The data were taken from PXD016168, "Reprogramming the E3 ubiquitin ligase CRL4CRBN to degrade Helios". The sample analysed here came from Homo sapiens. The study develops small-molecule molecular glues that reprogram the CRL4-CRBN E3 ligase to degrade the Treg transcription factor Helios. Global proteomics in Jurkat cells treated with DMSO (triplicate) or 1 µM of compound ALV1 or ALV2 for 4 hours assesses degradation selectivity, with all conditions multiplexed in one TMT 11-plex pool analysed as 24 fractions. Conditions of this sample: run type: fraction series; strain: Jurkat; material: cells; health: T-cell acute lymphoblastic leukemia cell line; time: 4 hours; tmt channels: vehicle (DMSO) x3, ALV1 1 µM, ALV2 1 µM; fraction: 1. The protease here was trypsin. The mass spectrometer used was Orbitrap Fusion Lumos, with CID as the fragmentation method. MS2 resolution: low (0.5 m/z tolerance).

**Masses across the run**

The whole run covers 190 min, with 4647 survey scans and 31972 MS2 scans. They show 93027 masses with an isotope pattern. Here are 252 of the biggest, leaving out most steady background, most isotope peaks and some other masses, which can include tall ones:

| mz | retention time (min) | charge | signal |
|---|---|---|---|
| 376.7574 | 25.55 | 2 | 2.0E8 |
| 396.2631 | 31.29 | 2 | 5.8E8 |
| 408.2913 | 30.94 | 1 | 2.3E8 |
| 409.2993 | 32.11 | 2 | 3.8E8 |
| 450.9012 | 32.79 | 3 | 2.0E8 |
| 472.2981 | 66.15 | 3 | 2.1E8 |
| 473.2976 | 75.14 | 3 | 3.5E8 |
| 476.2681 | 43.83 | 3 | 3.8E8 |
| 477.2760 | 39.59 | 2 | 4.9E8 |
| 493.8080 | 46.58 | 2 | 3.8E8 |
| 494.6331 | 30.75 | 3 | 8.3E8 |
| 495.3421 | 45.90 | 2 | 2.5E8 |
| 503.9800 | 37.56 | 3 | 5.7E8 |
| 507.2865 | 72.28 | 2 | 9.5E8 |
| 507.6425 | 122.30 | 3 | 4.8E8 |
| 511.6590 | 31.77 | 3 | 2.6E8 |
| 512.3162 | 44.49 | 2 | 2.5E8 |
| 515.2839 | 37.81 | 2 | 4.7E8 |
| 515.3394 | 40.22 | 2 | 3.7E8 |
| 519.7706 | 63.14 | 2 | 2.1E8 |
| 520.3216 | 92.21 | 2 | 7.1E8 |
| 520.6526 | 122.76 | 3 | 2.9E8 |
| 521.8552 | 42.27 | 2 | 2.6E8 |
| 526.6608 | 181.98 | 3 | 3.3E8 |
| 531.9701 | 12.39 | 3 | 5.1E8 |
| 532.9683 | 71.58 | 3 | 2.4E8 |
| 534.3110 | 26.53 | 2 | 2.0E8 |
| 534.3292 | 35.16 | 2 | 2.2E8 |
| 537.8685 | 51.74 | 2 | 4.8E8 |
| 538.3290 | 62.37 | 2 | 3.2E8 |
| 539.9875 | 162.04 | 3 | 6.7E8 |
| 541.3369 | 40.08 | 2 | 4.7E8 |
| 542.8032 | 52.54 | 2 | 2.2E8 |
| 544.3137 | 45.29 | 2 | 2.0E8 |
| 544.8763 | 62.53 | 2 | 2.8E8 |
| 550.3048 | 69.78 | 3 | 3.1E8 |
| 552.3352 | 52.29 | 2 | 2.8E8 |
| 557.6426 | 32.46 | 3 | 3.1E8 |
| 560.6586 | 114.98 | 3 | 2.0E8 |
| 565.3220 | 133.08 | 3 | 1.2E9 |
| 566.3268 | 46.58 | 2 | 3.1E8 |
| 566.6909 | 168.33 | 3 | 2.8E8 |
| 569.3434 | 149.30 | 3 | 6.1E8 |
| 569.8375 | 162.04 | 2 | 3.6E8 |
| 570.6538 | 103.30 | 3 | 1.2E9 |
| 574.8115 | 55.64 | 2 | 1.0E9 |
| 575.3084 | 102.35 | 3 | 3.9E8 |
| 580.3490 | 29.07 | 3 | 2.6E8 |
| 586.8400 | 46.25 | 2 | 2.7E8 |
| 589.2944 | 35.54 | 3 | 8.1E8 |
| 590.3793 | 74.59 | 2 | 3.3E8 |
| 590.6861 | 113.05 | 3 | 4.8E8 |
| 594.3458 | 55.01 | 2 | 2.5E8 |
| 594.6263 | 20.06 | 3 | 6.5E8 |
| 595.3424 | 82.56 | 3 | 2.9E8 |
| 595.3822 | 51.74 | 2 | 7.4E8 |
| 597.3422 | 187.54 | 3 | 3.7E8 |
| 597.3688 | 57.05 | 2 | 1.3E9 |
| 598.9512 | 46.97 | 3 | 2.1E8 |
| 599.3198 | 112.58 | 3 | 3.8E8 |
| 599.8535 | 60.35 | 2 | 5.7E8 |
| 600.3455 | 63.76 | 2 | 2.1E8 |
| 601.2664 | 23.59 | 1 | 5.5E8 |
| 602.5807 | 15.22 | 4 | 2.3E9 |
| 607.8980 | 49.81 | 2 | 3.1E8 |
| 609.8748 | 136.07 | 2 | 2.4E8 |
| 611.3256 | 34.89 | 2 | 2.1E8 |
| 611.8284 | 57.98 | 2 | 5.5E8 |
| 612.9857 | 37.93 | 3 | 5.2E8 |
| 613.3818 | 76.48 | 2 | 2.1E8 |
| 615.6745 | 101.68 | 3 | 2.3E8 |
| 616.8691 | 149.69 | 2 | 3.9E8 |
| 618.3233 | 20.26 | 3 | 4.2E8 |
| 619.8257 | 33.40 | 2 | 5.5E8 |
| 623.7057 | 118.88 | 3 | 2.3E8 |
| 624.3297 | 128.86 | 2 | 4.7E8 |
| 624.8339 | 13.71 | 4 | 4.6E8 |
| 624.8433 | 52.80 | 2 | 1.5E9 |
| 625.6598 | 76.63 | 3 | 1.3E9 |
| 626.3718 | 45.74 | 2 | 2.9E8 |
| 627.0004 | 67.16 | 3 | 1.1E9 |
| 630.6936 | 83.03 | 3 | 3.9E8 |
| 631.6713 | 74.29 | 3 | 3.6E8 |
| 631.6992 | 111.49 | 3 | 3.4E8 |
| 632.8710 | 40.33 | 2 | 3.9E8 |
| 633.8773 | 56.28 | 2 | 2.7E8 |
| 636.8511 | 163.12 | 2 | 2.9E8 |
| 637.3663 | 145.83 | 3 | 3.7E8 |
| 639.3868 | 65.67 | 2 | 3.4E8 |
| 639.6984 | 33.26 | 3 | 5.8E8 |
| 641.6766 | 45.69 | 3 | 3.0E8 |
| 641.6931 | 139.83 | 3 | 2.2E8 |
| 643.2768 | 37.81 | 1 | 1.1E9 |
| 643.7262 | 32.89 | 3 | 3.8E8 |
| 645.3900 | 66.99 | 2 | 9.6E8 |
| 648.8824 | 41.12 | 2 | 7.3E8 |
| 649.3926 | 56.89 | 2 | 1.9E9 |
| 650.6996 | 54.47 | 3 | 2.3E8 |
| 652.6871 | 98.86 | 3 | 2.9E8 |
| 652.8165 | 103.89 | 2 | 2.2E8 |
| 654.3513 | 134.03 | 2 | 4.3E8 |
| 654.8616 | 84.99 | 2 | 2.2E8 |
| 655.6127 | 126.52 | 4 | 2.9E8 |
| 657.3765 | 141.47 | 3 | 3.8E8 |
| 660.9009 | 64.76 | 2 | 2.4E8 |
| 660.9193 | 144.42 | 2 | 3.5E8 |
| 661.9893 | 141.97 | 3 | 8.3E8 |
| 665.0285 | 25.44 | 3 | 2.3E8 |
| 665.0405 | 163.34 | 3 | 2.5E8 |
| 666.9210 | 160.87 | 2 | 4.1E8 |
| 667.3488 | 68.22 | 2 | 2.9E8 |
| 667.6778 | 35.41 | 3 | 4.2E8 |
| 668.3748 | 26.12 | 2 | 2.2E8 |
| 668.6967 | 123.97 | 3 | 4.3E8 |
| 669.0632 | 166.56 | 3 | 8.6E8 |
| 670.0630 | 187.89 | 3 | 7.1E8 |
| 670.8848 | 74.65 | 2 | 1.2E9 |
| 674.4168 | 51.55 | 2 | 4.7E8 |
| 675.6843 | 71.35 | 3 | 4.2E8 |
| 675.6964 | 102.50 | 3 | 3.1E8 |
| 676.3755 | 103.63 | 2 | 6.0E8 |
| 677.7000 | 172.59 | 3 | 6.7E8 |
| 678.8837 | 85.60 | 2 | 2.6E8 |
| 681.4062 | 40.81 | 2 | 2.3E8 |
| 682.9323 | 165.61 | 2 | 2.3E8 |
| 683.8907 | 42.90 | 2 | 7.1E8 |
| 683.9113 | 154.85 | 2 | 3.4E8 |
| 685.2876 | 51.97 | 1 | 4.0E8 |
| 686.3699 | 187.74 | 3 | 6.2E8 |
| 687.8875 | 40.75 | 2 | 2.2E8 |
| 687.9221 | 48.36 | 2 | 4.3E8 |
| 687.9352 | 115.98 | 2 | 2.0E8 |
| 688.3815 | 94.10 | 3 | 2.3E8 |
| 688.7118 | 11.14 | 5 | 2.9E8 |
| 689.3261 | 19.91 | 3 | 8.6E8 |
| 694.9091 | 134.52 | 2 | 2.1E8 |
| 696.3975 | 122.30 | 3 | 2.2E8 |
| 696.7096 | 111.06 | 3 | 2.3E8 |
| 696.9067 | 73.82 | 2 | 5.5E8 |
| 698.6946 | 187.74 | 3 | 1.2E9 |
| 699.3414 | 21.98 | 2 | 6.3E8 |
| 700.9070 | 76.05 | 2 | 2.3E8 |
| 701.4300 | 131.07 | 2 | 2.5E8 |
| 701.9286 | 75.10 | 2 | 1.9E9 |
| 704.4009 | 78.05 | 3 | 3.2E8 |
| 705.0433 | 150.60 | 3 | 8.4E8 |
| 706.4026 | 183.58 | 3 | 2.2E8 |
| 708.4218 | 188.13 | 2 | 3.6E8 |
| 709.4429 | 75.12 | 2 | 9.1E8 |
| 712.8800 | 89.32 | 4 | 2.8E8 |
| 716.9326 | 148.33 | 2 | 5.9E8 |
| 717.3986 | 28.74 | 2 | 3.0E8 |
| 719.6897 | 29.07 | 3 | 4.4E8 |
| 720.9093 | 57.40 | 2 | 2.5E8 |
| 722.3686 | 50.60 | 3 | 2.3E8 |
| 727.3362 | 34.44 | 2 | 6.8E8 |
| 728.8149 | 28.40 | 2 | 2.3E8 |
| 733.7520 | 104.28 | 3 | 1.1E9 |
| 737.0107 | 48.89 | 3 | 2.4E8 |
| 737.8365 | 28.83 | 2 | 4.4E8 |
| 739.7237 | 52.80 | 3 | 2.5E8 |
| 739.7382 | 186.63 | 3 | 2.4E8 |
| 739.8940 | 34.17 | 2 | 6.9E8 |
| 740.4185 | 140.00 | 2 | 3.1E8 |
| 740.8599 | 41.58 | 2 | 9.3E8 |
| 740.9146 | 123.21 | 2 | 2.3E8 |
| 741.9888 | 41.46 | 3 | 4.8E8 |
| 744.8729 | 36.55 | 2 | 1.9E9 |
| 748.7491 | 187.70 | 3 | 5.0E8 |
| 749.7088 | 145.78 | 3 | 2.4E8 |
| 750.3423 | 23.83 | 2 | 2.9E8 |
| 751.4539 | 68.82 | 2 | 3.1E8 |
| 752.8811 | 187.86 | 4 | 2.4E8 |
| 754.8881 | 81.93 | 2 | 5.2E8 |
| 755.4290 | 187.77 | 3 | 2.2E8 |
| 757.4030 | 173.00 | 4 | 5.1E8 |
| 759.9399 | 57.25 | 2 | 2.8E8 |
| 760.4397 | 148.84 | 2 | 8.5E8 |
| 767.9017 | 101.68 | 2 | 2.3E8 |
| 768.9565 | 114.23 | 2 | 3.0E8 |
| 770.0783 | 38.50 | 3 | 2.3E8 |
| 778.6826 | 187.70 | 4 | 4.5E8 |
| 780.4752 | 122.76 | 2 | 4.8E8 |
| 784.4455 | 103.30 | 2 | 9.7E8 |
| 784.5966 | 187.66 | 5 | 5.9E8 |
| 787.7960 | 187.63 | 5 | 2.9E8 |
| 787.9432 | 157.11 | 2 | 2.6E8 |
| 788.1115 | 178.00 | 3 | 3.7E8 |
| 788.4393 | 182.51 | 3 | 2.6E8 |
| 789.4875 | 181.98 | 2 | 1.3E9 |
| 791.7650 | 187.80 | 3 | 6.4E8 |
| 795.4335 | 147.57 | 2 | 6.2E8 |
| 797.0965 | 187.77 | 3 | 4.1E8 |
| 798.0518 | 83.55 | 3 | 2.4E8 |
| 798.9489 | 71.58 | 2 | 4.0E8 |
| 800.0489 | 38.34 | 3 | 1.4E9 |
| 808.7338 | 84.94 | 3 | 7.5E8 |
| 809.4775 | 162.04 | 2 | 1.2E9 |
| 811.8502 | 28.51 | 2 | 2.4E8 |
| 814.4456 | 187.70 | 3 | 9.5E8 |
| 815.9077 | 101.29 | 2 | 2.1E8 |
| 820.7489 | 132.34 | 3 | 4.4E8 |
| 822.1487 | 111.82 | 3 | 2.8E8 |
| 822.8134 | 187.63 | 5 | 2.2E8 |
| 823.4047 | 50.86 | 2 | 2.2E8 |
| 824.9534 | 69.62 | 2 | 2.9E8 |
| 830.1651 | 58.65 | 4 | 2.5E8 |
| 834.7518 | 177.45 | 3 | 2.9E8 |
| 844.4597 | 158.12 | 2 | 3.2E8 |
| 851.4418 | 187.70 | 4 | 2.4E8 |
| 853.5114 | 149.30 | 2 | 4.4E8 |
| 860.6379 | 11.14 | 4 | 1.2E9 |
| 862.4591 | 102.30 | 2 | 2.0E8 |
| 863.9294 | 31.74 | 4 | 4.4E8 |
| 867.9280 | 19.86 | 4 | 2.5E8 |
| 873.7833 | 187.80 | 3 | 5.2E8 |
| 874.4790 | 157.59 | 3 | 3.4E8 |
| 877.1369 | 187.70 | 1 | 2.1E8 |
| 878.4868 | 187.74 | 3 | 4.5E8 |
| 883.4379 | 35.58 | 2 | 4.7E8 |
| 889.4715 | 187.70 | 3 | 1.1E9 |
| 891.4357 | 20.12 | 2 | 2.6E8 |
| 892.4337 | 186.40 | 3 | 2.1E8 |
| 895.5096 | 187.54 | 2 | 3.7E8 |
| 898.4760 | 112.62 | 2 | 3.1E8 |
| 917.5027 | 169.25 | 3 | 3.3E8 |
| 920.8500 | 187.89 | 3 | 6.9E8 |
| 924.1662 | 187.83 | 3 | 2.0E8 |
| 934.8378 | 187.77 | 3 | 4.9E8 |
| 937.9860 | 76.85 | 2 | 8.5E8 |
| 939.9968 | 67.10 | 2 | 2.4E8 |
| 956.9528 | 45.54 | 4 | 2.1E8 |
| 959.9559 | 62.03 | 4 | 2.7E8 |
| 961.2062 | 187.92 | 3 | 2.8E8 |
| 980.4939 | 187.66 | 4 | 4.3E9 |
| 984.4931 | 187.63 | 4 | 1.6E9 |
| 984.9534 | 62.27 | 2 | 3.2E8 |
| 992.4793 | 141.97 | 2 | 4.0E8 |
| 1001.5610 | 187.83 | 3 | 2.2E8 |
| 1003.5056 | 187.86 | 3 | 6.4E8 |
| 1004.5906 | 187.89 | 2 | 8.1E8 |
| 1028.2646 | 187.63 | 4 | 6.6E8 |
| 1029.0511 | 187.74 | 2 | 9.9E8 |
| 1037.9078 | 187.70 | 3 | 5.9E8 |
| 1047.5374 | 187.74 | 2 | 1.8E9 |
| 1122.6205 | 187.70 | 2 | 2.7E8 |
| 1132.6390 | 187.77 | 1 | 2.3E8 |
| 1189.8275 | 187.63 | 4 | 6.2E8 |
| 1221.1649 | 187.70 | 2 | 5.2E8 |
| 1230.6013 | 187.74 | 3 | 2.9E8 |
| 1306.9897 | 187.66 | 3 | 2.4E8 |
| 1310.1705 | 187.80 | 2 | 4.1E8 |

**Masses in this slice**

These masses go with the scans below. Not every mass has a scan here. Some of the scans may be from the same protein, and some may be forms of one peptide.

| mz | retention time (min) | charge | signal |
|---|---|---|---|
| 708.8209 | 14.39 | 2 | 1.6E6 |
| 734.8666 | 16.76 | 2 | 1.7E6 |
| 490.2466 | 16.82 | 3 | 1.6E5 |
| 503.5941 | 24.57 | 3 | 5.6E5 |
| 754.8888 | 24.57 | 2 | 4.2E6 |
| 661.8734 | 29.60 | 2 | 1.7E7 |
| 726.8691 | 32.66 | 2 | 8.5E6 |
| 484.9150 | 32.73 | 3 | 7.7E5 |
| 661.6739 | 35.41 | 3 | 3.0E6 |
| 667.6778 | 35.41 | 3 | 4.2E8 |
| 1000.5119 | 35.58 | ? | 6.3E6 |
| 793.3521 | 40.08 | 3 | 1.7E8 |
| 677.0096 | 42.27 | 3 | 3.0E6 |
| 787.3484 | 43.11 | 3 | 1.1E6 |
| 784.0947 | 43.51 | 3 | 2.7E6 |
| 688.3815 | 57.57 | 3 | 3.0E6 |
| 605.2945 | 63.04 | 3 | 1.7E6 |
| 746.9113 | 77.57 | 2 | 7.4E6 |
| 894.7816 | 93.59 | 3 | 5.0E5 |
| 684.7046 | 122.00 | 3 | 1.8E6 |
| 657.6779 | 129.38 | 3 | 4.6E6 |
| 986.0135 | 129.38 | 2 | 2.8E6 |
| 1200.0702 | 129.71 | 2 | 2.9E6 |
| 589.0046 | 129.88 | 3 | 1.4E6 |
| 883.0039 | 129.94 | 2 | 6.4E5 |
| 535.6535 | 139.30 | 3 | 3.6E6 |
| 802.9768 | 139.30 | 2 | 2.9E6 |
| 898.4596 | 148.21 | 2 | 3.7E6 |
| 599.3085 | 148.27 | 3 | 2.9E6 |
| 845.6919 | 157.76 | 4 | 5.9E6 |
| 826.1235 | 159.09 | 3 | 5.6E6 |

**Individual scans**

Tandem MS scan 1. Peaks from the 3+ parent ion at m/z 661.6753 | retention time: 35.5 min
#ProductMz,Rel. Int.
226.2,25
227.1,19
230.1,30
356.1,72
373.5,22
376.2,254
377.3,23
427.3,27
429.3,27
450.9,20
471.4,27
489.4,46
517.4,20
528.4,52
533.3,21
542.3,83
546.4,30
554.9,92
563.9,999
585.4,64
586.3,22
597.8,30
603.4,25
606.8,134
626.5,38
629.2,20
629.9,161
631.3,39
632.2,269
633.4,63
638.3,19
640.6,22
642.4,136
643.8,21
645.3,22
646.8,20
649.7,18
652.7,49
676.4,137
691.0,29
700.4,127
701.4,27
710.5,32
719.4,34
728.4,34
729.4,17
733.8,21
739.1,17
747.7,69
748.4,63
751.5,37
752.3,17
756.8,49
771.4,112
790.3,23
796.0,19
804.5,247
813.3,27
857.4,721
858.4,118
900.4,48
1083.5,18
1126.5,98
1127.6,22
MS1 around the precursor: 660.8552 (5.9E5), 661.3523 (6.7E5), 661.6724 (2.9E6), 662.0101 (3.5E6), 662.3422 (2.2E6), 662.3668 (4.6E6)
Fragment matches: 376.2 is y1 +K(tmt) | 489.4 is y2 +L | 546.4 is y3 +G | 603.4 is y4 +G | 700.4 is y5 +D(-h2o) | 771.4 is y6 +A | 900.4 is y7 +E | 1126.5 is y9 +PE | 563.9 is y9^2 | 676.4 is y11^2 +PQ | 733.8 is y12^2 +D | 517.4 is b3 +(tmt)-EAS | 632.2 is b4 +D | 857.4 is b6 +PQ | 1083.5 is b8 +PE | 542.3 is b8^2 | 606.8 is b9^2 +E | 642.4 is b10^2 +A | 719.4 is b12^2 +D(-h2o)G | 747.7 is b13^2 +G | 471.4 is y2-H2O | 528.4 is y3-H2O | 585.4 is y4-H2O | 554.9 is y9-H2O^2 | 804.5 is b14^2 or y14-NH3^2 | 377.3 is y1 M+1 | 858.4 is b6 M+1 | 1127.6 is y9 M+1
Match: (tmt)-EASDPQPEEAD(-h2o)GGLK(tmt) (0.90)
Source protein: F-actin-capping protein subunit alpha-1 (CAPZA1, P52907)

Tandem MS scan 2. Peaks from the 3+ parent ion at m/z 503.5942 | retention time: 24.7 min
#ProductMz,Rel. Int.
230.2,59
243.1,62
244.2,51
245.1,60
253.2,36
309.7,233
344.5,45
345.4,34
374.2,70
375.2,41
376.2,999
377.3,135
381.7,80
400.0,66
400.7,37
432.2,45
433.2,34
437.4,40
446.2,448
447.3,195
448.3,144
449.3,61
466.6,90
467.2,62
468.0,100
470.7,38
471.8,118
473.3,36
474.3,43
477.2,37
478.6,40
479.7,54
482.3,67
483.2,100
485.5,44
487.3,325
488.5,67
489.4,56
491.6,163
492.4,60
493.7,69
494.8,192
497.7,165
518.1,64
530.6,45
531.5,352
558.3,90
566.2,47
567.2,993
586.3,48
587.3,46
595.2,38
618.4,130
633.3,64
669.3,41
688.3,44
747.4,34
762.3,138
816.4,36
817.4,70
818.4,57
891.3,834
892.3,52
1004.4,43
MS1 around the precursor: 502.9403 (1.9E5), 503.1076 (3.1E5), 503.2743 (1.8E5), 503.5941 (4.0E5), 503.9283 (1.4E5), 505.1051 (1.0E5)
Fragment matches: 376.2 is y1 +K(tmt) | 618.4 is y3 +LE | 309.7 is y3^2 | 747.4 is y4 +E | 374.2 is y4^2 | 518.1 is b2 +(tmt)-C(cam)Q | 633.3 is b3 +D | 762.3 is b4 +E | 381.7 is b4^2 | 891.3 is b5 +E | 446.2 is b5^2 | 1004.4 is b6 +L | 567.2 is b7^2 +E | 558.3 is b7-H2O^2 | 487.3 is y6-H2O^2 or y2-H2O | 497.7 is p-H2O^3 | 377.3 is y1 M+1 | 892.3 is b5 M+1
Match: (tmt)-C(cam)QDEELEK(tmt) (0.90); alternatively (tmt)-EQMEEEQK(tmt) (0.05)
More than one peptide fits the precursor and some of the fragments.
Source protein: Chromosome-associated kinesin KIF4A (KIF4A, O95239) (or a close relative)

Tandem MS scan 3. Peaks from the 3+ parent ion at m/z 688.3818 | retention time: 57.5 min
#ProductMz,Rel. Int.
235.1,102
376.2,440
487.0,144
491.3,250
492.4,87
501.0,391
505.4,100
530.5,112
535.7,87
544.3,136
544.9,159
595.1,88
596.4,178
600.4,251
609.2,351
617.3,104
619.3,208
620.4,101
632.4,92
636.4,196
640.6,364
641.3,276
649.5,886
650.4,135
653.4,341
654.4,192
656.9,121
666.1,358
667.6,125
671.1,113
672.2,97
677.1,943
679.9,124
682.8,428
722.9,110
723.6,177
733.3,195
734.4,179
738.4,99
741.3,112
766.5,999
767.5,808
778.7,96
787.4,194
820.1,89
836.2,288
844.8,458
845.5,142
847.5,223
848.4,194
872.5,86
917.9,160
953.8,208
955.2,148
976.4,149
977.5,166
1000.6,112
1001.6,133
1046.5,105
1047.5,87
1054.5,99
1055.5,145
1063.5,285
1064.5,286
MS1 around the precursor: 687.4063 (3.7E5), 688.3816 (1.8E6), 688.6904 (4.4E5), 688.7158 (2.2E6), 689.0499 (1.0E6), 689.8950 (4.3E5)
Fragment matches: 376.2 is y1 +K(tmt) | 491.3 is y2 +D | 619.3 is y3 +Q | 733.3 is y4 +N | 847.5 is y5 +N | 976.4 is y6 +E | 1063.5 is y7 +S | 649.5 is y9^2 +PH | 596.4 is b4 | 653.4 is b5 +G | 766.5 is b6 +L | 1000.6 is b8 +PH | 501.0 is b8^2 | 544.3 is b9^2 +S | 609.2 is b10^2 +E | 666.1 is b11^2 +N | 722.9 is b12^2 +N | 844.8 is b14^2 +QD | 1046.5 is y7-NH3 | 845.5 is b7-H2O | 492.4 is y2 M+1 | 620.4 is y3 M+1 | 654.4 is b5 M+1 | 1047.5 is y7-NH3 M+1
Match: (tmt)-PVGIGLPHSENNQDK(tmt) (0.99)
Source protein: YLP motif-containing protein 1 (YLPM1, P49750)

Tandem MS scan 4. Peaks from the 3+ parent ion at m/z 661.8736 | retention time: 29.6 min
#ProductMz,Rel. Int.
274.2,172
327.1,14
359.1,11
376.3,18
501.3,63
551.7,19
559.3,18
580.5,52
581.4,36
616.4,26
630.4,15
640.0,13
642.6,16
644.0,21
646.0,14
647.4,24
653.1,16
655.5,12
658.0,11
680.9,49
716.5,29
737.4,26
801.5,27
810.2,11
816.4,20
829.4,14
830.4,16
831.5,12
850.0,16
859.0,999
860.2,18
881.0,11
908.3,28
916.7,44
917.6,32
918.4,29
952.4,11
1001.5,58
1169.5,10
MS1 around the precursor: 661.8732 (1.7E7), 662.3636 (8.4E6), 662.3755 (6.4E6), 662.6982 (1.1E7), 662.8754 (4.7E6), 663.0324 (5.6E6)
Fragment matches: no assignments
Match: not identified

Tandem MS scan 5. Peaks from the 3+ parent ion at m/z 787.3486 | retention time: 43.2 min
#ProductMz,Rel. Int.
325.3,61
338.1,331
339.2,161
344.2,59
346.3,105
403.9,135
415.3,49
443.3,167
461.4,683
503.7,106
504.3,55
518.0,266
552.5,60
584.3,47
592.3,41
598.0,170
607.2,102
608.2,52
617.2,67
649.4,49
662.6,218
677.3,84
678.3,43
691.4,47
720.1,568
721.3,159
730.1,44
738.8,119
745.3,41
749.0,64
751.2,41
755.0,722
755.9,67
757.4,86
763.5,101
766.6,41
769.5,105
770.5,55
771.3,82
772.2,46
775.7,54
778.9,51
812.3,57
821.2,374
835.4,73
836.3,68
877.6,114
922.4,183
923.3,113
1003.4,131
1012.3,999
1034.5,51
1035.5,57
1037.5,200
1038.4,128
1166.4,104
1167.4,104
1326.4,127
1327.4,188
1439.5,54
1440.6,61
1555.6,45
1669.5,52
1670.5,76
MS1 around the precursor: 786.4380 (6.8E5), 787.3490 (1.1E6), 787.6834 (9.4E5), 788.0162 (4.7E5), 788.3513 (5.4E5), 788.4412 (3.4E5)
Fragment matches: 338.1 is y2 +YR | 607.2 is y5 +D(-h2o)GD | 835.4 is y7 +DI | 922.4 is y8 +S | 1037.5 is y9 +D | 1166.4 is y10 +E | 1326.4 is y11 +C(cam) | 1439.5 is y12 +I | 344.2 is b1 +(tmt)-N | 443.3 is b2 +V | 677.3 is b4 +PH | 403.9 is b5^2 +E | 461.4 is b6^2 +D | 1034.5 is b7 +I | 518.0 is b7^2 | 598.0 is b8^2 +C(cam) | 662.6 is b9^2 +E | 763.5 is b11^2 +DS | 821.2 is b12^2 +D | 877.6 is b13^2 +I | 1012.3 is b16^2 +D(-h2o)GD | 415.3 is a2 | 649.4 is a4 | 1003.4 is b16-NH3^2 or b16-H2O^2 | 608.2 is y5 M+1 | 678.3 is b4 M+1 | 923.3 is y8 M+1 | 1038.4 is y9 M+1
Match: (tmt)-NVPHEDIC(cam)EDSDID(-h2o)GDYR (0.35); alternatively (tmt)-NVPHEDIC(cam)EDSDIDGD(-h2o)YR (0.35); alternatively (tmt)-NVPHEDIC(cam)ED(-h2o)SDIDGDYR (0.10)
The fragments leave the site open.
Source protein: Importin subunit alpha-3 (KPNA4, O00629)

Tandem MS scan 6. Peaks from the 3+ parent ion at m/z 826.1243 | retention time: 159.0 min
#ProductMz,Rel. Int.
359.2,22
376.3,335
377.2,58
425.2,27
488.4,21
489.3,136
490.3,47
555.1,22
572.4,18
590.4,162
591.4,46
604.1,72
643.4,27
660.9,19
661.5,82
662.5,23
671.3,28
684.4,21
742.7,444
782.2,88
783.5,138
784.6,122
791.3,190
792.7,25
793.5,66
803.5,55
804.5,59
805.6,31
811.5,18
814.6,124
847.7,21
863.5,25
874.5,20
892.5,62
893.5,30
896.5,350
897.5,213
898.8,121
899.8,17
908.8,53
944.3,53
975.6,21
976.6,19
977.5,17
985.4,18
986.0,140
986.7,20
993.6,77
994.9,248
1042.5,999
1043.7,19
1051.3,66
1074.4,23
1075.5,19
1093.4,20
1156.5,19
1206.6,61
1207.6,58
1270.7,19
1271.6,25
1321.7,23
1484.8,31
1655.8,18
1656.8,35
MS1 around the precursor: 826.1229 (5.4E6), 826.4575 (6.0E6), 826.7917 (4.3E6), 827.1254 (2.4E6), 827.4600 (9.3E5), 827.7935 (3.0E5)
Fragment matches: 376.3 is y1 +K(tmt) | 489.3 is y2 +L | 590.4 is y3 +T | 661.5 is y4 +A | 892.5 is y6 +AC(cam) | 1270.7 is y9 +NYT | 791.3 is y12^2 +PNV | 847.7 is y13^2 +L | 359.2 is b1 +(tmt)-E | 684.4 is b4 +PVE | 783.5 is b5 +V | 896.5 is b6 +L | 1206.6 is b9 +PNV | 604.1 is b9^2 | 1655.8 is b13 | 908.8 is b14^2 +C(cam) | 994.9 is b16^2 +AT | 643.4 is y4-H2O | 803.5 is y5-H2O | 804.5 is y5-NH3 | 1042.5 is b17-H2O^2 | 742.7 is y11^2 or b11^2 | 782.2 is y12-H2O^2 or y12-NH3^2 | 377.2 is y1 M+1 | 490.3 is y2 M+1 | 591.4 is y3 M+1 | 662.5 is y4 M+1 | 805.6 is y5-NH3 M+1 | 893.5 is y6 M+1 | 897.5 is b6 M+1 | 1207.6 is b9 M+1
Match: (tmt)-EPVEVLPNVNYTAC(cam)ATLK(tmt) (0.99)
Source protein: BTB/POZ domain-containing protein 2 (BTBD2, Q9BX70)

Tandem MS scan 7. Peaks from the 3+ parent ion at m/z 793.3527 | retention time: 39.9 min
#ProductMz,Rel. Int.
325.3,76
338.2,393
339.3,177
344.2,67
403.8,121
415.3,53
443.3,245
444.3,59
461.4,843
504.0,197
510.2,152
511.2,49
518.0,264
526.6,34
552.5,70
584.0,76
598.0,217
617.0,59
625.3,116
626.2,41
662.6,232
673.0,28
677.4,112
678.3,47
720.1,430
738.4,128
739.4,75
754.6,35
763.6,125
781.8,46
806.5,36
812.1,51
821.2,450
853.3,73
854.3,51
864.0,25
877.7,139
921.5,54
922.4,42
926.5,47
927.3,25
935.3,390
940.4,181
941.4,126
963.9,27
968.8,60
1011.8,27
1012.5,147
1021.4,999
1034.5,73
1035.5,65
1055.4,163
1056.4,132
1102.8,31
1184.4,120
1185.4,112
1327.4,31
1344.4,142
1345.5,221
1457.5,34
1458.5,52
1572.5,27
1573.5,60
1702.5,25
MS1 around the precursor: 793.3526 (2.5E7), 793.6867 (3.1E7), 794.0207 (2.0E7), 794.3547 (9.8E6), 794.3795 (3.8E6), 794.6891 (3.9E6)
Fragment matches: 338.2 is y2 +YR | 510.2 is y4 +GD | 625.3 is y5 +D | 738.4 is y6 +I | 853.3 is y7 +D | 940.4 is y8 +S | 1055.4 is y9 +D | 1184.4 is y10 +E | 1344.4 is y11 +C(cam) | 1457.5 is y12 +I | 1572.5 is y13 +D | 968.8 is y16^2 +PHE | 344.2 is b1 +(tmt)-N | 443.3 is b2 +V | 677.4 is b4 +PH | 806.5 is b5 +E | 403.8 is b5^2 | 921.5 is b6 +D | 461.4 is b6^2 | 1034.5 is b7 +I | 518.0 is b7^2 | 598.0 is b8^2 +C(cam) | 662.6 is b9^2 +E | 720.1 is b10^2 +D | 763.6 is b11^2 +S | 821.2 is b12^2 +D | 877.7 is b13^2 +I | 935.3 is b14^2 +D | 1021.4 is b16^2 +GD | 1327.4 is y11-NH3 | 415.3 is a2 | 444.3 is b2 M+1 | 511.2 is y4 M+1 | 626.2 is y5 M+1 | 678.3 is b4 M+1 | 739.4 is y6 M+1 | 854.3 is y7 M+1 | 941.4 is y8 M+1 | 1056.4 is y9 M+1 | 1185.4 is y10 M+1
Match: (tmt)-NVPHEDIC(cam)EDSDIDGDYR (0.99)
Source protein: Importin subunit alpha-3 (KPNA4, O00629)

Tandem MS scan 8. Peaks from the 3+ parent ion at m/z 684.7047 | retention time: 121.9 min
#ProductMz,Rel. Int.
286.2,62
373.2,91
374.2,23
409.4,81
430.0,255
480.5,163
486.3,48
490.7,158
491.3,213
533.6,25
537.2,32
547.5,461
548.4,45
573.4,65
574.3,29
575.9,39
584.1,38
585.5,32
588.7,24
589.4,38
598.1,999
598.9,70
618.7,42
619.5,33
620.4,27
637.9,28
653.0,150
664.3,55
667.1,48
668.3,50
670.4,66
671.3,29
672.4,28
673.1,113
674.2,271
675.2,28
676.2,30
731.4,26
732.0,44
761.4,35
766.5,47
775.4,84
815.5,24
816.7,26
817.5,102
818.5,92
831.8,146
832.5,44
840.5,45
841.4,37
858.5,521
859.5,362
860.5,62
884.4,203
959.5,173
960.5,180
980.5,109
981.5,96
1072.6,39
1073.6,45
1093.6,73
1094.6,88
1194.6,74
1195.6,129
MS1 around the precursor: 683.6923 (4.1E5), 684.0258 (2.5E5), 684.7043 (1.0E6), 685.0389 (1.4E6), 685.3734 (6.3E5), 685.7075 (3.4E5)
Fragment matches: 286.2 is y2 +PR(me) | 373.2 is y3 +S | 486.3 is y4 +L | 573.4 is y5 +S | 761.4 is y7 +ST | 858.5 is y8 +P | 430.0 is y8^2 | 959.5 is y9 +T | 480.5 is y9^2 | 1072.6 is y10 +I | 670.4 is b5 | 817.5 is b6 +F | 409.4 is b6^2 | 980.5 is b7 +Y | 1093.6 is b8 +I | 547.5 is b8^2 | 1194.6 is b9 +T | 598.1 is b9^2 | 884.4 is b15^2 | 731.4 is b12-H2O^2 | 775.4 is b13-H2O^2 or b13-NH3^2 | 374.2 is y3 M+1 | 574.3 is y5 M+1 | 671.3 is b5 M+1 | 859.5 is y8 M+1
Match: (tmt)-GPASQFYITPSTSLSPR(me) (0.90)
Source protein: YLP motif-containing protein 1 (YLPM1, P49750)

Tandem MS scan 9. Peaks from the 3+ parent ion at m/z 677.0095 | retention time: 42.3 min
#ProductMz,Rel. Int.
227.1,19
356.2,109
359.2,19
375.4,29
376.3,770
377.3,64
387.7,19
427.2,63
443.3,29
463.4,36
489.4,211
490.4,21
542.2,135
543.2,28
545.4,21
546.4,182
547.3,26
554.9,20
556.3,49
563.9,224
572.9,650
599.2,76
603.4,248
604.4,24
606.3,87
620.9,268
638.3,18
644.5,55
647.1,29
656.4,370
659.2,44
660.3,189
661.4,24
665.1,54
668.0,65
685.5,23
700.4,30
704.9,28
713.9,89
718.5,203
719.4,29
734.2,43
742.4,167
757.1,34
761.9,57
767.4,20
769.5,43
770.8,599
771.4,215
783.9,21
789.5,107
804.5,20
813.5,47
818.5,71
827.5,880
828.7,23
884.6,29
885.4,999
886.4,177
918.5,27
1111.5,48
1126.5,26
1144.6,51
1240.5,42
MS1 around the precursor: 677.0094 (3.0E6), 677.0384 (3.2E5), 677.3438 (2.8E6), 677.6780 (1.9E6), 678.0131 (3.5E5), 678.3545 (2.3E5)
Against scan 1, the neutral mass is about 46.00 Da heavier. Recurring here: scan 1's y1, y2, y3 and y4. Moved by the same mass, divided by the ion's charge: that scan's b12^2 to 742.4, b13^2 to 770.8.
Fragment matches: 376.3 is y1 +K(tmt) | 489.4 is y2 +L | 546.4 is y3 +G | 603.4 is y4 +G | 718.5 is y5 +D | 789.5 is y6 +A | 918.5 is y7 +E | 1144.6 is y9 +PE | 572.9 is y9^2 | 685.5 is y11^2 +PQ | 545.4 is b3 +(tmt)-EAS(fo) | 660.3 is b4 +D | 885.4 is b6 +PQ | 1111.5 is b8 +PE | 556.3 is b8^2 | 1240.5 is b9 +E | 620.9 is b9^2 | 656.4 is b10^2 +A | 713.9 is b11^2 +D | 742.4 is b12^2 +G | 770.8 is b13^2 +G | 827.5 is b14^2 +L | 700.4 is y5-H2O | 563.9 is y9-H2O^2 | 704.9 is b11-H2O^2 | 761.9 is b13-H2O^2 | 818.5 is b14-H2O^2 | 377.3 is y1 M+1 | 490.4 is y2 M+1 | 604.4 is y4 M+1 | 661.4 is b4 M+1 | 719.4 is y5 M+1 | 886.4 is b6 M+1
Match: (tmt)-EAS(fo)DPQPEEADGGLK(tmt) (0.85)
Source protein: F-actin-capping protein subunit alpha-1 (CAPZA1, P52907)

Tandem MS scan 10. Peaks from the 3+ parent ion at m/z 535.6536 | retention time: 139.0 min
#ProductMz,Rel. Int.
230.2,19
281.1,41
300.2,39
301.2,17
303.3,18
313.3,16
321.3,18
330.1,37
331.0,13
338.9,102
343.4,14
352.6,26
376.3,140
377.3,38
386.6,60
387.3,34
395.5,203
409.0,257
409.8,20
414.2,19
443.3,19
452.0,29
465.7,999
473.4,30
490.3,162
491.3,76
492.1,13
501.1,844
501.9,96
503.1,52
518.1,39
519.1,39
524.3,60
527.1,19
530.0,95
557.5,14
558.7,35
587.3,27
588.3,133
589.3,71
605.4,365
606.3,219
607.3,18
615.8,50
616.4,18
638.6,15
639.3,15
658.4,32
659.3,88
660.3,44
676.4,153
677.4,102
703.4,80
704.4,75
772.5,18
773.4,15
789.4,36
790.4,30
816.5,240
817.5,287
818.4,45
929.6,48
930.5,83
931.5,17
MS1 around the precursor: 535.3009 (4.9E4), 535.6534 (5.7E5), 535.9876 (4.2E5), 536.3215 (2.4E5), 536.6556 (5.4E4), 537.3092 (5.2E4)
Fragment matches: 376.3 is y1 +K(tmt) | 490.3 is y2 +N | 605.4 is y3 +D | 676.4 is y4 +A | 338.9 is y4^2 | 789.4 is y5 +L | 395.5 is y5^2 | 452.0 is y6^2 +I | 703.4 is b4 | 816.5 is b5 +I | 409.0 is b5^2 | 929.6 is b6 +L | 465.7 is b6^2 | 501.1 is b7^2 +A | 473.4 is y2-NH3 | 587.3 is y3-H2O | 588.3 is y3-NH3 | 658.4 is y4-H2O | 659.3 is y4-NH3 | 530.0 is p-H2O^3 | 377.3 is y1 M+1 | 660.3 is y4-NH3 M+1
Match: (tmt)-IC(cam)SLILADNK(tmt) (0.99)
Source protein: Importin-4 (IPO4, Q8TEX9)

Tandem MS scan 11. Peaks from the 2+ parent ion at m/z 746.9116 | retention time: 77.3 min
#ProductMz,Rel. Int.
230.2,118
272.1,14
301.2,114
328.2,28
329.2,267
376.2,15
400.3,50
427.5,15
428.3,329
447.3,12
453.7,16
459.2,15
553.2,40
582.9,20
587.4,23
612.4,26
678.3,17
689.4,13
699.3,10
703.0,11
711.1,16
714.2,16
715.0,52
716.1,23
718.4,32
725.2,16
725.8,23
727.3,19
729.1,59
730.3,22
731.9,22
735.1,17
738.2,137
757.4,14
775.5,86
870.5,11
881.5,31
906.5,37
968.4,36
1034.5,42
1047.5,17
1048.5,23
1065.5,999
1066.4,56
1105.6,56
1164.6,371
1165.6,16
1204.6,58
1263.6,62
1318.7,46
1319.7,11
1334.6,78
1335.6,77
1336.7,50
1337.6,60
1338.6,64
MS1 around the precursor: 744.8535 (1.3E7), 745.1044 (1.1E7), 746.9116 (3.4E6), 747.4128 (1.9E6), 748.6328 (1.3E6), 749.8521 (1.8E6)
Fragment matches: 459.2 is y4 | 587.4 is y5 +Q | 718.4 is y6 +M | 881.5 is y7 +Y | 968.4 is y8 +S | 1065.5 is y9 +P | 1164.6 is y10 +V | 582.9 is y10^2 | 329.2 is b1 +(tmt)-V | 428.3 is b2 +V | 612.4 is b4 +PS | 775.5 is b5 +Y | 906.5 is b6 +M | 1034.5 is b7 +Q | 1105.6 is b8 +A | 1204.6 is b9 +V | 1318.7 is b10 +N | 1047.5 is y9-H2O | 1048.5 is y9-NH3 | 757.4 is b5-H2O | 301.2 is a1 | 400.3 is a2 | 738.2 is p-H2O^2 | 1066.4 is y9 M+1 | 1165.6 is y10 M+1 | 1319.7 is b10 M+1
Match: (tmt)-VVPSYMQAVNR (0.99)
Source protein: Importin-4 (IPO4, Q8TEX9)

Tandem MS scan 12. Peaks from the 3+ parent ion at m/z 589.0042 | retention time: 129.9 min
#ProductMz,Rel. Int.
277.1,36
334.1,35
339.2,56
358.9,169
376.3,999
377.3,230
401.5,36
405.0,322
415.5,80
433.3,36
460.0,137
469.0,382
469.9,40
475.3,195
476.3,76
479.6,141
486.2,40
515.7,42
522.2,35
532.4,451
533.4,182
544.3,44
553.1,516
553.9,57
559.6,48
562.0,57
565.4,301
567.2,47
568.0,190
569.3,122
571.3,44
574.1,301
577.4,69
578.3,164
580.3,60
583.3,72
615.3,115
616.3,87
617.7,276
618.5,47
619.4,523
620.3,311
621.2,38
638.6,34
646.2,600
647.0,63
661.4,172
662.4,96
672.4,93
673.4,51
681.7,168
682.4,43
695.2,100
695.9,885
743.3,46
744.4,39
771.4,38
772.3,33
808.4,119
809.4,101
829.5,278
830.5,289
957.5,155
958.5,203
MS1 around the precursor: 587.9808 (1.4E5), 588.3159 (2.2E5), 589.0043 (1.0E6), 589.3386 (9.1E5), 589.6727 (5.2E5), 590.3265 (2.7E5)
Fragment matches: 376.3 is y1 +K(tmt) | 475.3 is y2 +V | 532.4 is y3 +G | 661.4 is y4 +E | 808.4 is y5 +M(ox) | 405.0 is y5^2 | 469.0 is y6^2 +Q | 574.1 is y8^2 +PI | 619.4 is b3 +(tmt)-ELF | 358.9 is b4^2 +P | 829.5 is b5 +I | 957.5 is b6 +Q | 479.6 is b6^2 | 553.1 is b7^2 +M(ox) | 617.7 is b8^2 +E | 646.2 is b9^2 +G | 377.3 is y1 M+1 | 476.3 is y2 M+1 | 533.4 is y3 M+1 | 662.4 is y4 M+1
Match: (tmt)-ELFPIQM(ox)EGVK(tmt) (0.99)
Source protein: Mitochondrial import receptor subunit TOM40 homolog (TOMM40, O96008)

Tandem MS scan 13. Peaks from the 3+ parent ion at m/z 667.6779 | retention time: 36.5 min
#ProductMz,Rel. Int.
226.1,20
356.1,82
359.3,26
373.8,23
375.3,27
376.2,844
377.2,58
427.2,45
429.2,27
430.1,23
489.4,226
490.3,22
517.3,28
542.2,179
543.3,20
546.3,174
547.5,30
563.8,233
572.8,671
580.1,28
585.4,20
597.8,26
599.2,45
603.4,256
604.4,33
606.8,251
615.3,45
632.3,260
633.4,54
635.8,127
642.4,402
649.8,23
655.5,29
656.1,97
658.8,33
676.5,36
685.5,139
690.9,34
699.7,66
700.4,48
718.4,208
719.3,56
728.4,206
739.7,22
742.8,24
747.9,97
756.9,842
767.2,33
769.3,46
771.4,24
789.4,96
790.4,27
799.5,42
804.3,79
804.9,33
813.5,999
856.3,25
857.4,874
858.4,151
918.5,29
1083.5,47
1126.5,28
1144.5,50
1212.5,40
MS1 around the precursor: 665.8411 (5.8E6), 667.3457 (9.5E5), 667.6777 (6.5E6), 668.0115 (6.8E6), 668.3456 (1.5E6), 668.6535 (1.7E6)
Against scan 1, this peptide measures about 18.01 Da heavier. Recurring here: scan 1's b8, b8^2, b9^2, b10^2, y1, y2, y3 and y4. Shifted by that mass, divided by the ion's charge: that scan's b12^2 to 728.4, b13^2 to 756.9, y5 to 718.4, y6 to 789.4, y7 to 918.5.
Fragment matches: 376.2 is y1 +K(tmt) | 489.4 is y2 +L | 546.3 is y3 +G | 603.4 is y4 +G | 718.4 is y5 +D | 789.4 is y6 +A | 918.5 is y7 +E | 1144.5 is y9 +PE | 572.8 is y9^2 | 685.5 is y11^2 +PQ | 742.8 is y12^2 +D | 517.3 is b3 +(tmt)-EAS | 632.3 is b4 +D | 857.4 is b6 +PQ | 1083.5 is b8 +PE | 542.2 is b8^2 | 1212.5 is b9 +E | 606.8 is b9^2 | 642.4 is b10^2 +A | 728.4 is b12^2 +DG | 756.9 is b13^2 +G | 813.5 is b14^2 +L | 585.4 is y4-H2O | 700.4 is y5-H2O | 771.4 is y6-H2O | 563.8 is y9-H2O^2 | 597.8 is b9-H2O^2 | 747.9 is b13-H2O^2 | 377.2 is y1 M+1 | 490.3 is y2 M+1 | 547.5 is y3 M+1 | 604.4 is y4 M+1 | 790.4 is y6 M+1 | 858.4 is b6 M+1
Match: (tmt)-EASDPQPEEADGGLK(tmt) (0.99)
Source protein: F-actin-capping protein subunit alpha-1 (CAPZA1, P52907)

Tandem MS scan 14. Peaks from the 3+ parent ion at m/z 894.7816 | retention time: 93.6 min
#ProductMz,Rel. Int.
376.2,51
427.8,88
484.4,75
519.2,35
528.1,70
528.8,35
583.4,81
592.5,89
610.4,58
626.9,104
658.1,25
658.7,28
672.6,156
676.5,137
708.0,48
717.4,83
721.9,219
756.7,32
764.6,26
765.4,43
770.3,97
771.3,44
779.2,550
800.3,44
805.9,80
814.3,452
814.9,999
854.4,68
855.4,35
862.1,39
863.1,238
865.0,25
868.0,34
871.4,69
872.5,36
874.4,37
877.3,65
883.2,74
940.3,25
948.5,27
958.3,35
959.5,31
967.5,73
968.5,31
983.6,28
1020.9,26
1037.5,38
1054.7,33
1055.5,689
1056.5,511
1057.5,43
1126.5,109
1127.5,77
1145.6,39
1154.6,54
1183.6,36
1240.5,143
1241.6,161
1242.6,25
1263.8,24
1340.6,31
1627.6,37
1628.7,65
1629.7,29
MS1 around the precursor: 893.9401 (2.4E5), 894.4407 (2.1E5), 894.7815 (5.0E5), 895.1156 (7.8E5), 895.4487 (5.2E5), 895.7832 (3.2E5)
Fragment matches: 376.2 is y1 +K(tmt) | 610.4 is y3 +SF | 770.3 is y4 +C(cam) | 871.4 is y5 +T | 958.3 is y6 +S | 1055.5 is y7 +P | 1126.5 is y8 +A | 1240.5 is y9 +N | 1628.7 is y12 +EC(cam)V | 814.9 is y12^2 | 983.6 is y15^2 +HLS | 717.4 is b5 | 427.8 is b6^2 +H | 967.5 is b7 +L | 592.5 is b9^2 +SE | 672.6 is b10^2 +C(cam) | 721.9 is b11^2 +V | 779.2 is b12^2 +N | 1627.6 is b13 +A | 814.3 is b13^2 | 863.1 is b14^2 +P | 583.4 is b9-H2O^2 | 771.3 is y4 M+1 | 872.5 is y5 M+1 | 968.5 is b7 M+1 | 1056.5 is y7 M+1 | 1127.5 is y8 M+1 | 1629.7 is y12 M+1
Match: (tmt)-SELSAHLSEC(cam)VNAPSTC(cam)SFK(tmt) (0.99)
Source protein: TNF receptor-associated factor 3 (TRAF3, Q13114)

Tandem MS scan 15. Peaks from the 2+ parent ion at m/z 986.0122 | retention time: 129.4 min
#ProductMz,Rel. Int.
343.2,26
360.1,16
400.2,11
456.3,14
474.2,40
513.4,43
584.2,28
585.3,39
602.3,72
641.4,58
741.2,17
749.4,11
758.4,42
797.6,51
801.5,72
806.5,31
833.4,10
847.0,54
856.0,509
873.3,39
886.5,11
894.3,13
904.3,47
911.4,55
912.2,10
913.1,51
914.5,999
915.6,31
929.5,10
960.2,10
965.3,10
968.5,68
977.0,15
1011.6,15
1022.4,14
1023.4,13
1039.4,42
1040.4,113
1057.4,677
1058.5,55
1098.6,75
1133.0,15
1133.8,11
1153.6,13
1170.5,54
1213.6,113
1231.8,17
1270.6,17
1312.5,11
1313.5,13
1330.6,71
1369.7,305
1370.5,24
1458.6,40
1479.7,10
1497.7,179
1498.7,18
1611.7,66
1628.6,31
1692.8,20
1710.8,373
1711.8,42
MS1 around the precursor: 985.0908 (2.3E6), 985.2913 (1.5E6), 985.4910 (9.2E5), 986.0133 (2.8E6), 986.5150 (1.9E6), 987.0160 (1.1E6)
Fragment matches: 474.2 is y4 | 602.3 is y5 +Q | 758.4 is y7 +GV | 873.3 is y8 +D | 1057.4 is y10 +PS | 1170.5 is y11 +L | 1330.6 is y12 +C(cam) | 1458.6 is y13 +Q | 343.2 is b1 +(tmt)-L | 513.4 is b3 +GL | 641.4 is b4 +Q | 801.5 is b5 +C(cam) | 914.5 is b6 +L | 1011.6 is b7 +P | 1098.6 is b8 +S | 1213.6 is b9 +D | 1270.6 is b10 +G | 1369.7 is b11 +V | 1497.7 is b12 +Q | 1710.8 is b14 +NV | 584.2 is y5-H2O | 585.3 is y5-NH3 | 1039.4 is y10-H2O | 1040.4 is y10-NH3 | 1312.5 is y12-H2O | 1479.7 is b12-H2O | 1692.8 is b14-H2O | 915.6 is b6 M+1 | 1058.5 is y10 M+1 | 1370.5 is b11 M+1 | 1498.7 is b12 M+1 | 1711.8 is b14 M+1
Match: (tmt)-LGLQC(cam)LPSDGVQNVNQ (0.99)
Source protein: Reduced folate transporter (SLC19A1, P41440)

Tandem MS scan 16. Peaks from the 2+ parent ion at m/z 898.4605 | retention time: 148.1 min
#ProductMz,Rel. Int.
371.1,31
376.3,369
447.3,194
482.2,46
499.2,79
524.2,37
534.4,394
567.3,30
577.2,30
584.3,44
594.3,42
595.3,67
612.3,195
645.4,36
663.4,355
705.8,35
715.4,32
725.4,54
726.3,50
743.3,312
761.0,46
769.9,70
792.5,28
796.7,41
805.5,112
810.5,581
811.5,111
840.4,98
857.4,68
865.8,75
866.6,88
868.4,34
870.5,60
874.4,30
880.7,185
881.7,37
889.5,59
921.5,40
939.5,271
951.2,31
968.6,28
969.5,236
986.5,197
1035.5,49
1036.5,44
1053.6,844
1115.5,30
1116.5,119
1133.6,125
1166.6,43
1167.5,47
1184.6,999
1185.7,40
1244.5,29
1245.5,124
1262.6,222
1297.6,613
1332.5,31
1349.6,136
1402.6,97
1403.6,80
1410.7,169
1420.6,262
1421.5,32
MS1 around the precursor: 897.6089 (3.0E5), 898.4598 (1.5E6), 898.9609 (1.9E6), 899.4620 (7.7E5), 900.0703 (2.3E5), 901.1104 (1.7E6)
Fragment matches: 376.3 is y1 +K(tmt) | 447.3 is y2 +A | 534.4 is y3 +S | 663.4 is y4 +E | 810.5 is y5 +F | 939.5 is y6 +E | 1053.6 is y7 +N | 1184.6 is y8 +M | 1297.6 is y9 +L | 1410.7 is y10 +L | 705.8 is y10^2 | 769.9 is y11^2 +Q | 805.5 is y12^2 +A | 499.2 is b5 | 612.3 is b6 +L | 743.3 is b7 +M | 857.4 is b8 +N | 986.5 is b9 +E | 1133.6 is b10 +F | 1262.6 is b11 +E | 1349.6 is b12 +S | 1420.6 is b13 +A | 645.4 is y4-H2O | 792.5 is y5-H2O | 921.5 is y6-H2O | 1035.5 is y7-H2O | 1166.6 is y8-H2O | 1167.5 is y8-NH3 | 482.2 is b5-NH3 | 594.3 is b6-H2O | 595.3 is b6-NH3 | 725.4 is b7-H2O | 840.4 is b8-NH3 | 969.5 is b9-NH3 | 1115.5 is b10-H2O | 1116.5 is b10-NH3 | 1244.5 is b11-H2O | 1245.5 is b11-NH3 | 1332.5 is b12-NH3 | 1402.6 is b13-H2O | 584.3 is a6 | 715.4 is a7 | 889.5 is p-H2O^2 | 811.5 is y5 M+1 | 1185.7 is y8 M+1 | 1421.5 is b13 M+1
Match: GEAQLLMNEFESAK(tmt) (0.99)
Source protein: Peptidyl-prolyl cis-trans isomerase FKBP5 (FKBP5, Q13451)

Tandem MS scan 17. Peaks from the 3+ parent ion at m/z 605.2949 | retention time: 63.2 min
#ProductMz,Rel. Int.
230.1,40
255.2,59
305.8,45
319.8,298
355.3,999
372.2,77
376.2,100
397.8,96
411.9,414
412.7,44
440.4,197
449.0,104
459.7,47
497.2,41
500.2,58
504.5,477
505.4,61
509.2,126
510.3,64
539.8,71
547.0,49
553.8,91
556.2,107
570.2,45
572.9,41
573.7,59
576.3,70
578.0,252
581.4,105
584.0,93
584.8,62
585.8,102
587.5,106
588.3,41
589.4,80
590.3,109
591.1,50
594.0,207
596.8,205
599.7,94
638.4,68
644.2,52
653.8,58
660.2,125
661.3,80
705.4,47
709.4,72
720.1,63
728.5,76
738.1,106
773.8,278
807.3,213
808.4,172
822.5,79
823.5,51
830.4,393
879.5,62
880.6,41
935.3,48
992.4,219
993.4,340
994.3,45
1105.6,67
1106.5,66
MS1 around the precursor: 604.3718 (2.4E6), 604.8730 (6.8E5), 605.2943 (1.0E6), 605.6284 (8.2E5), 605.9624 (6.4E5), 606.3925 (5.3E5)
Fragment matches: 500.2 is y4 | 660.2 is y5 +C(cam) | 807.3 is y6 +F | 935.3 is y7 +Q | 992.4 is y8 +G | 1105.6 is y9 +L | 372.2 is b2 +(tmt)-AA | 509.2 is b3 +H | 255.2 is b3^2 | 638.4 is b4 +E | 319.8 is b4^2 | 709.4 is b5 +A | 355.3 is b5^2 | 822.5 is b6 +L | 411.9 is b6^2 | 879.5 is b7 +G | 440.4 is b7^2 | 504.5 is b8^2 +Q | 578.0 is b9^2 +F | 738.1 is b11^2 +C(cam)C(cam) | 773.8 is b12^2 +A | 599.7 is p-H2O^3 | 823.5 is b6 M+1 | 880.6 is b7 M+1
Match: (tmt)-AAHEALGQFC(cam)C(cam)ALH (0.99)
Source protein: Importin-4 (IPO4, Q8TEX9)

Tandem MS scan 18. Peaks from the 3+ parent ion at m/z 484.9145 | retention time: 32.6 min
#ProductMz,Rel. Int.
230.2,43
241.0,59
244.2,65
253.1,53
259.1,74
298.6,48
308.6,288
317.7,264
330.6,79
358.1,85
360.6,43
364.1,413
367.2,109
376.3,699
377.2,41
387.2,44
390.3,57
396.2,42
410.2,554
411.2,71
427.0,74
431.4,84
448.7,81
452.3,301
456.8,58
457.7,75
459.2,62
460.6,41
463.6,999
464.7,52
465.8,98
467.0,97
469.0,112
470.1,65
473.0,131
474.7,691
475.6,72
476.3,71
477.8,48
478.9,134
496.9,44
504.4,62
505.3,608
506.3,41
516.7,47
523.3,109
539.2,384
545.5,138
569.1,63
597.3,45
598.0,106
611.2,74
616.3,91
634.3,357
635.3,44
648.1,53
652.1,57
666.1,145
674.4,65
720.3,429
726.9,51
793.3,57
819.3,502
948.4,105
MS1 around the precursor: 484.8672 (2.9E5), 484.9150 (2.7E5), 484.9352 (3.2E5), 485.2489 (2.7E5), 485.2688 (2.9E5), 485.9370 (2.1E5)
Fragment matches: 376.3 is y1 +K(tmt) | 505.3 is y2 +E | 253.1 is y2^2 | 634.3 is y3 +E | 317.7 is y3^2 | 367.2 is y4^2 +V | 476.3 is b2 +(tmt)-DM | 720.3 is b4 +DE | 360.6 is b4^2 | 819.3 is b5 +V | 410.2 is b5^2 | 948.4 is b6 +E | 474.7 is b6^2 | 539.2 is b7^2 +E | 616.3 is y3-H2O | 465.8 is b6-H2O^2 | 478.9 is p-H2O^3 | 377.2 is y1 M+1 | 506.3 is y2 M+1 | 635.3 is y3 M+1
Match: (tmt)-DMDEVEEK(tmt) (0.99)
Source protein: Molybdopterin synthase catalytic subunit (MOCS2, O96007)

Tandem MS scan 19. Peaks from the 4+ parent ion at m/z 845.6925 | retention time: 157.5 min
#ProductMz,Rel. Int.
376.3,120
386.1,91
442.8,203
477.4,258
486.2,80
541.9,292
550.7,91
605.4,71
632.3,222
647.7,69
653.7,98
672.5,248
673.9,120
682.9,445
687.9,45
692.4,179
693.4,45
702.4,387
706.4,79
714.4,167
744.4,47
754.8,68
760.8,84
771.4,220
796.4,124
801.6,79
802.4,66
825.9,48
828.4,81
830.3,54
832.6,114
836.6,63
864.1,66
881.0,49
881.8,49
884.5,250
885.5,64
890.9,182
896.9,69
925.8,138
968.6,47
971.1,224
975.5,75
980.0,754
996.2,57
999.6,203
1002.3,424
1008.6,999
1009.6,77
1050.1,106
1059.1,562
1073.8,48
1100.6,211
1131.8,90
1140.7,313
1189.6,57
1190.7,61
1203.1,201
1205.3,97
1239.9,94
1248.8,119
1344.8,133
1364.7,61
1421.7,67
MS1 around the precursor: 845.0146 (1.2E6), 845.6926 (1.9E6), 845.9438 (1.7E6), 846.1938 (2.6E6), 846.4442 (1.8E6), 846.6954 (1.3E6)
Fragment matches: 376.3 is y1 +K(tmt) | 477.4 is y2 +T | 605.4 is y3 +Q | 692.4 is y4 +S | 975.5 is y7 +PSV | 687.9 is y10^2 +DHF | 744.4 is y11^2 +L | 980.0 is y16^2 | 653.7 is y16^3 | 1008.6 is y17^2 +G | 1059.1 is y18^2 +T | 706.4 is y18^3 | 1140.7 is y19^2 +Y | 760.8 is y19^3 | 1205.3 is y20^2 +E | 1248.8 is y21^2 +S | 672.5 is b5 | 771.4 is b6 +V | 884.5 is b7 +L | 442.8 is b7^2 | 1100.6 is b9 +SE | 632.3 is b10^2 +Y | 1364.7 is b11 +T | 682.9 is b11^2 | 1421.7 is b12 +G | 1203.1 is b21^2 | 1344.8 is b24^2 +PSV | 971.1 is y16-H2O^2 | 999.6 is y17-H2O^2 | 1050.1 is y18-H2O^2 | 1131.8 is y19-H2O^2 | 801.6 is b14-H2O^2 | 693.4 is y4 M+1 | 885.5 is b7 M+1
Match: (tmt)-LSGGQVLSEYTGPTSADLDHFPSVSQTK(tmt) (0.99)
Source protein: E3 ubiquitin-protein ligase RNF169 (RNF169, Q8NCN4)

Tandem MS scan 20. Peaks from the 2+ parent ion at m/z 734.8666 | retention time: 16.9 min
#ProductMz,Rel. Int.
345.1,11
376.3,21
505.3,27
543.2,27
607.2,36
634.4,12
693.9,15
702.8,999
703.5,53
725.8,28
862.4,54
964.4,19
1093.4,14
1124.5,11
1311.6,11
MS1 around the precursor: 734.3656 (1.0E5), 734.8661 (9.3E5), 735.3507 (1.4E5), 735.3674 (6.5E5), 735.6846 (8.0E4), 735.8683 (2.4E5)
Against scan 18, the neutral mass is about 16.00 Da heavier. The peaks in common include that scan's y1, y2 and y3. Moved by the same mass: scan 18's b6 to 964.4.
Fragment matches: 376.3 is y1 +K(tmt) | 505.3 is y2 +E | 634.4 is y3 +E | 862.4 is y5 +EV | 1124.5 is y7 +M(ox)D | 345.1 is b1 +(tmt)-D | 607.2 is b3 +M(ox)D | 964.4 is b6 +EVE | 1093.4 is b7 +E | 725.8 is p-H2O^2
Match: (tmt)-DM(ox)DEVEEK(tmt) (0.90)
Source protein: Molybdopterin synthase catalytic subunit (MOCS2, O96007)

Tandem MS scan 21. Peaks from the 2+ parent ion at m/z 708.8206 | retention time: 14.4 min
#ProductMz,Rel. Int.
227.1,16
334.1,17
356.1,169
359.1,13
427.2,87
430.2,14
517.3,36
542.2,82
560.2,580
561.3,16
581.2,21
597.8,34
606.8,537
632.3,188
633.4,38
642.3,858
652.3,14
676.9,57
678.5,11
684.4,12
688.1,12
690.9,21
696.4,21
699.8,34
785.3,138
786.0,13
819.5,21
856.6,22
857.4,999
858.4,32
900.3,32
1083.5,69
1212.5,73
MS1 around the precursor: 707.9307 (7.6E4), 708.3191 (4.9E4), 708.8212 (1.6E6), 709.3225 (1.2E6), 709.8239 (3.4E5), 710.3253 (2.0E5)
Against scan 13, the neutral mass is about 584.39 Da lighter. Shared peaks include scan 13's b3, b4, b6, b8 and b9. Shifted by that mass: that scan's y7 to 334.1 (y3 here), y9 to 560.2 (y5 here).
Fragment matches: 334.1 is y3 +EAD | 560.2 is y5 +PE | 785.3 is y7 +PQ | 900.3 is y8 +D | 430.2 is b2 +(tmt)-EA | 517.3 is b3 +S | 632.3 is b4 +D | 857.4 is b6 +PQ | 1083.5 is b8 +PE | 1212.5 is b9 +E | 542.2 is y5-H2O | 699.8 is p-H2O^2 | 561.3 is y5 M+1 | 633.4 is b4 M+1 | 858.4 is b6 M+1
Match: (tmt)-EASDPQPEEAD (0.99)
Source protein: F-actin-capping protein subunit alpha-1 (CAPZA1, P52907)

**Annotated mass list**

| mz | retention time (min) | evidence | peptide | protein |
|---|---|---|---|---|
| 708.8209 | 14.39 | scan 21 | (tmt)-EASDPQPEEAD | CAPZA1 |
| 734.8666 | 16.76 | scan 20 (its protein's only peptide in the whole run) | (tmt)-DM(ox)DEVEEK(tmt) | MOCS2 (rests on one peptide) |
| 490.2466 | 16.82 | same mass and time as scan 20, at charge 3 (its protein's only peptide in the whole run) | (tmt)-DM(ox)DEVEEK(tmt) | MOCS2 (rests on one peptide) |
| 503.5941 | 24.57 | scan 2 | (tmt)-C(cam)QDEELEK(tmt) | KIF4A (or a close relative) |
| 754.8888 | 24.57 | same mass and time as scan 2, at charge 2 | (tmt)-C(cam)QDEELEK(tmt) | KIF4A (or a close relative) |
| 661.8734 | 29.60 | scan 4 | unknown | - |
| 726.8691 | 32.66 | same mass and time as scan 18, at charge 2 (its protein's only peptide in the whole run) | (tmt)-DMDEVEEK(tmt) | MOCS2 (rests on one peptide) |
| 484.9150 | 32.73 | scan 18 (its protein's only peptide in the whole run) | (tmt)-DMDEVEEK(tmt) | MOCS2 (rests on one peptide) |
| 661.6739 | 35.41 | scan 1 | (tmt)-EASDPQPEEAD(-h2o)GGLK(tmt) | CAPZA1 |
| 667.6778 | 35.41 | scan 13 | (tmt)-EASDPQPEEADGGLK(tmt) | CAPZA1 |
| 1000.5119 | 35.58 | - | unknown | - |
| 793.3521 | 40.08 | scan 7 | (tmt)-NVPHEDIC(cam)EDSDIDGDYR | KPNA4 |
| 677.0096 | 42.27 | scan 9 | (tmt)-EAS(fo)DPQPEEADGGLK(tmt) | CAPZA1 |
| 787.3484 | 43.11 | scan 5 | (tmt)-NVPHEDIC(cam)EDSDID(-h2o)GDYR (site uncertain) | KPNA4 |
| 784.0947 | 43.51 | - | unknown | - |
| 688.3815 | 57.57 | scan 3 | (tmt)-PVGIGLPHSENNQDK(tmt) | YLPM1 |
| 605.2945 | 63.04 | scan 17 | (tmt)-AAHEALGQFC(cam)C(cam)ALH | IPO4 |
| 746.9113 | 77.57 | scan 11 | (tmt)-VVPSYMQAVNR | IPO4 |
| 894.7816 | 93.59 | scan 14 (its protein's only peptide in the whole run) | (tmt)-SELSAHLSEC(cam)VNAPSTC(cam)SFK(tmt) | TRAF3 (rests on one peptide) |
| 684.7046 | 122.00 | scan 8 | (tmt)-GPASQFYITPSTSLSPR(me) | YLPM1 |
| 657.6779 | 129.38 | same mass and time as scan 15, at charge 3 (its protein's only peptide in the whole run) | (tmt)-LGLQC(cam)LPSDGVQNVNQ | SLC19A1 (rests on one peptide) |
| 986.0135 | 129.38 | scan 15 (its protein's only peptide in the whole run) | (tmt)-LGLQC(cam)LPSDGVQNVNQ | SLC19A1 (rests on one peptide) |
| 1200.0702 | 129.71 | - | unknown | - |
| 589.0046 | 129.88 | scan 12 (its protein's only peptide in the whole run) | (tmt)-ELFPIQM(ox)EGVK(tmt) | TOMM40 (rests on one peptide) |
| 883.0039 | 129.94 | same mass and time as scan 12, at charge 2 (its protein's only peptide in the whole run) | (tmt)-ELFPIQM(ox)EGVK(tmt) | TOMM40 (rests on one peptide) |
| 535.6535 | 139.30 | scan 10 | (tmt)-IC(cam)SLILADNK(tmt) | IPO4 |
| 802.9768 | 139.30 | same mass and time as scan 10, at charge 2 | (tmt)-IC(cam)SLILADNK(tmt) | IPO4 |
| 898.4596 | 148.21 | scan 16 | GEAQLLMNEFESAK(tmt) | FKBP5 |
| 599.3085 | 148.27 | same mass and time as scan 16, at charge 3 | GEAQLLMNEFESAK(tmt) | FKBP5 |
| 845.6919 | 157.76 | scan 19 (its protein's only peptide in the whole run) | (tmt)-LSGGQVLSEYTGPTSADLDHFPSVSQTK(tmt) | RNF169 (rests on one peptide) |
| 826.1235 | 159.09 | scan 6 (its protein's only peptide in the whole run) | (tmt)-EPVEVLPNVNYTAC(cam)ATLK(tmt) | BTBD2 (rests on one peptide) |

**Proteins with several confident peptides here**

- Scans 1, 9, 13 and 21: 2 peptides of F-actin-capping protein subunit alpha-1 (CAPZA1, P52907). These scans cover residues 104-118 of its 286 residues.
- Scans 3 and 8: 2 peptides of YLP motif-containing protein 1 (YLPM1, P49750). These scans cover residues 815-831 and 984-998 of its 2146 residues.
- Scans 10, 11 and 17: 3 peptides of Importin-4 (IPO4, Q8TEX9). These scans cover residues 716-729, 751-761 and 1026-1035 of its 1081 residues.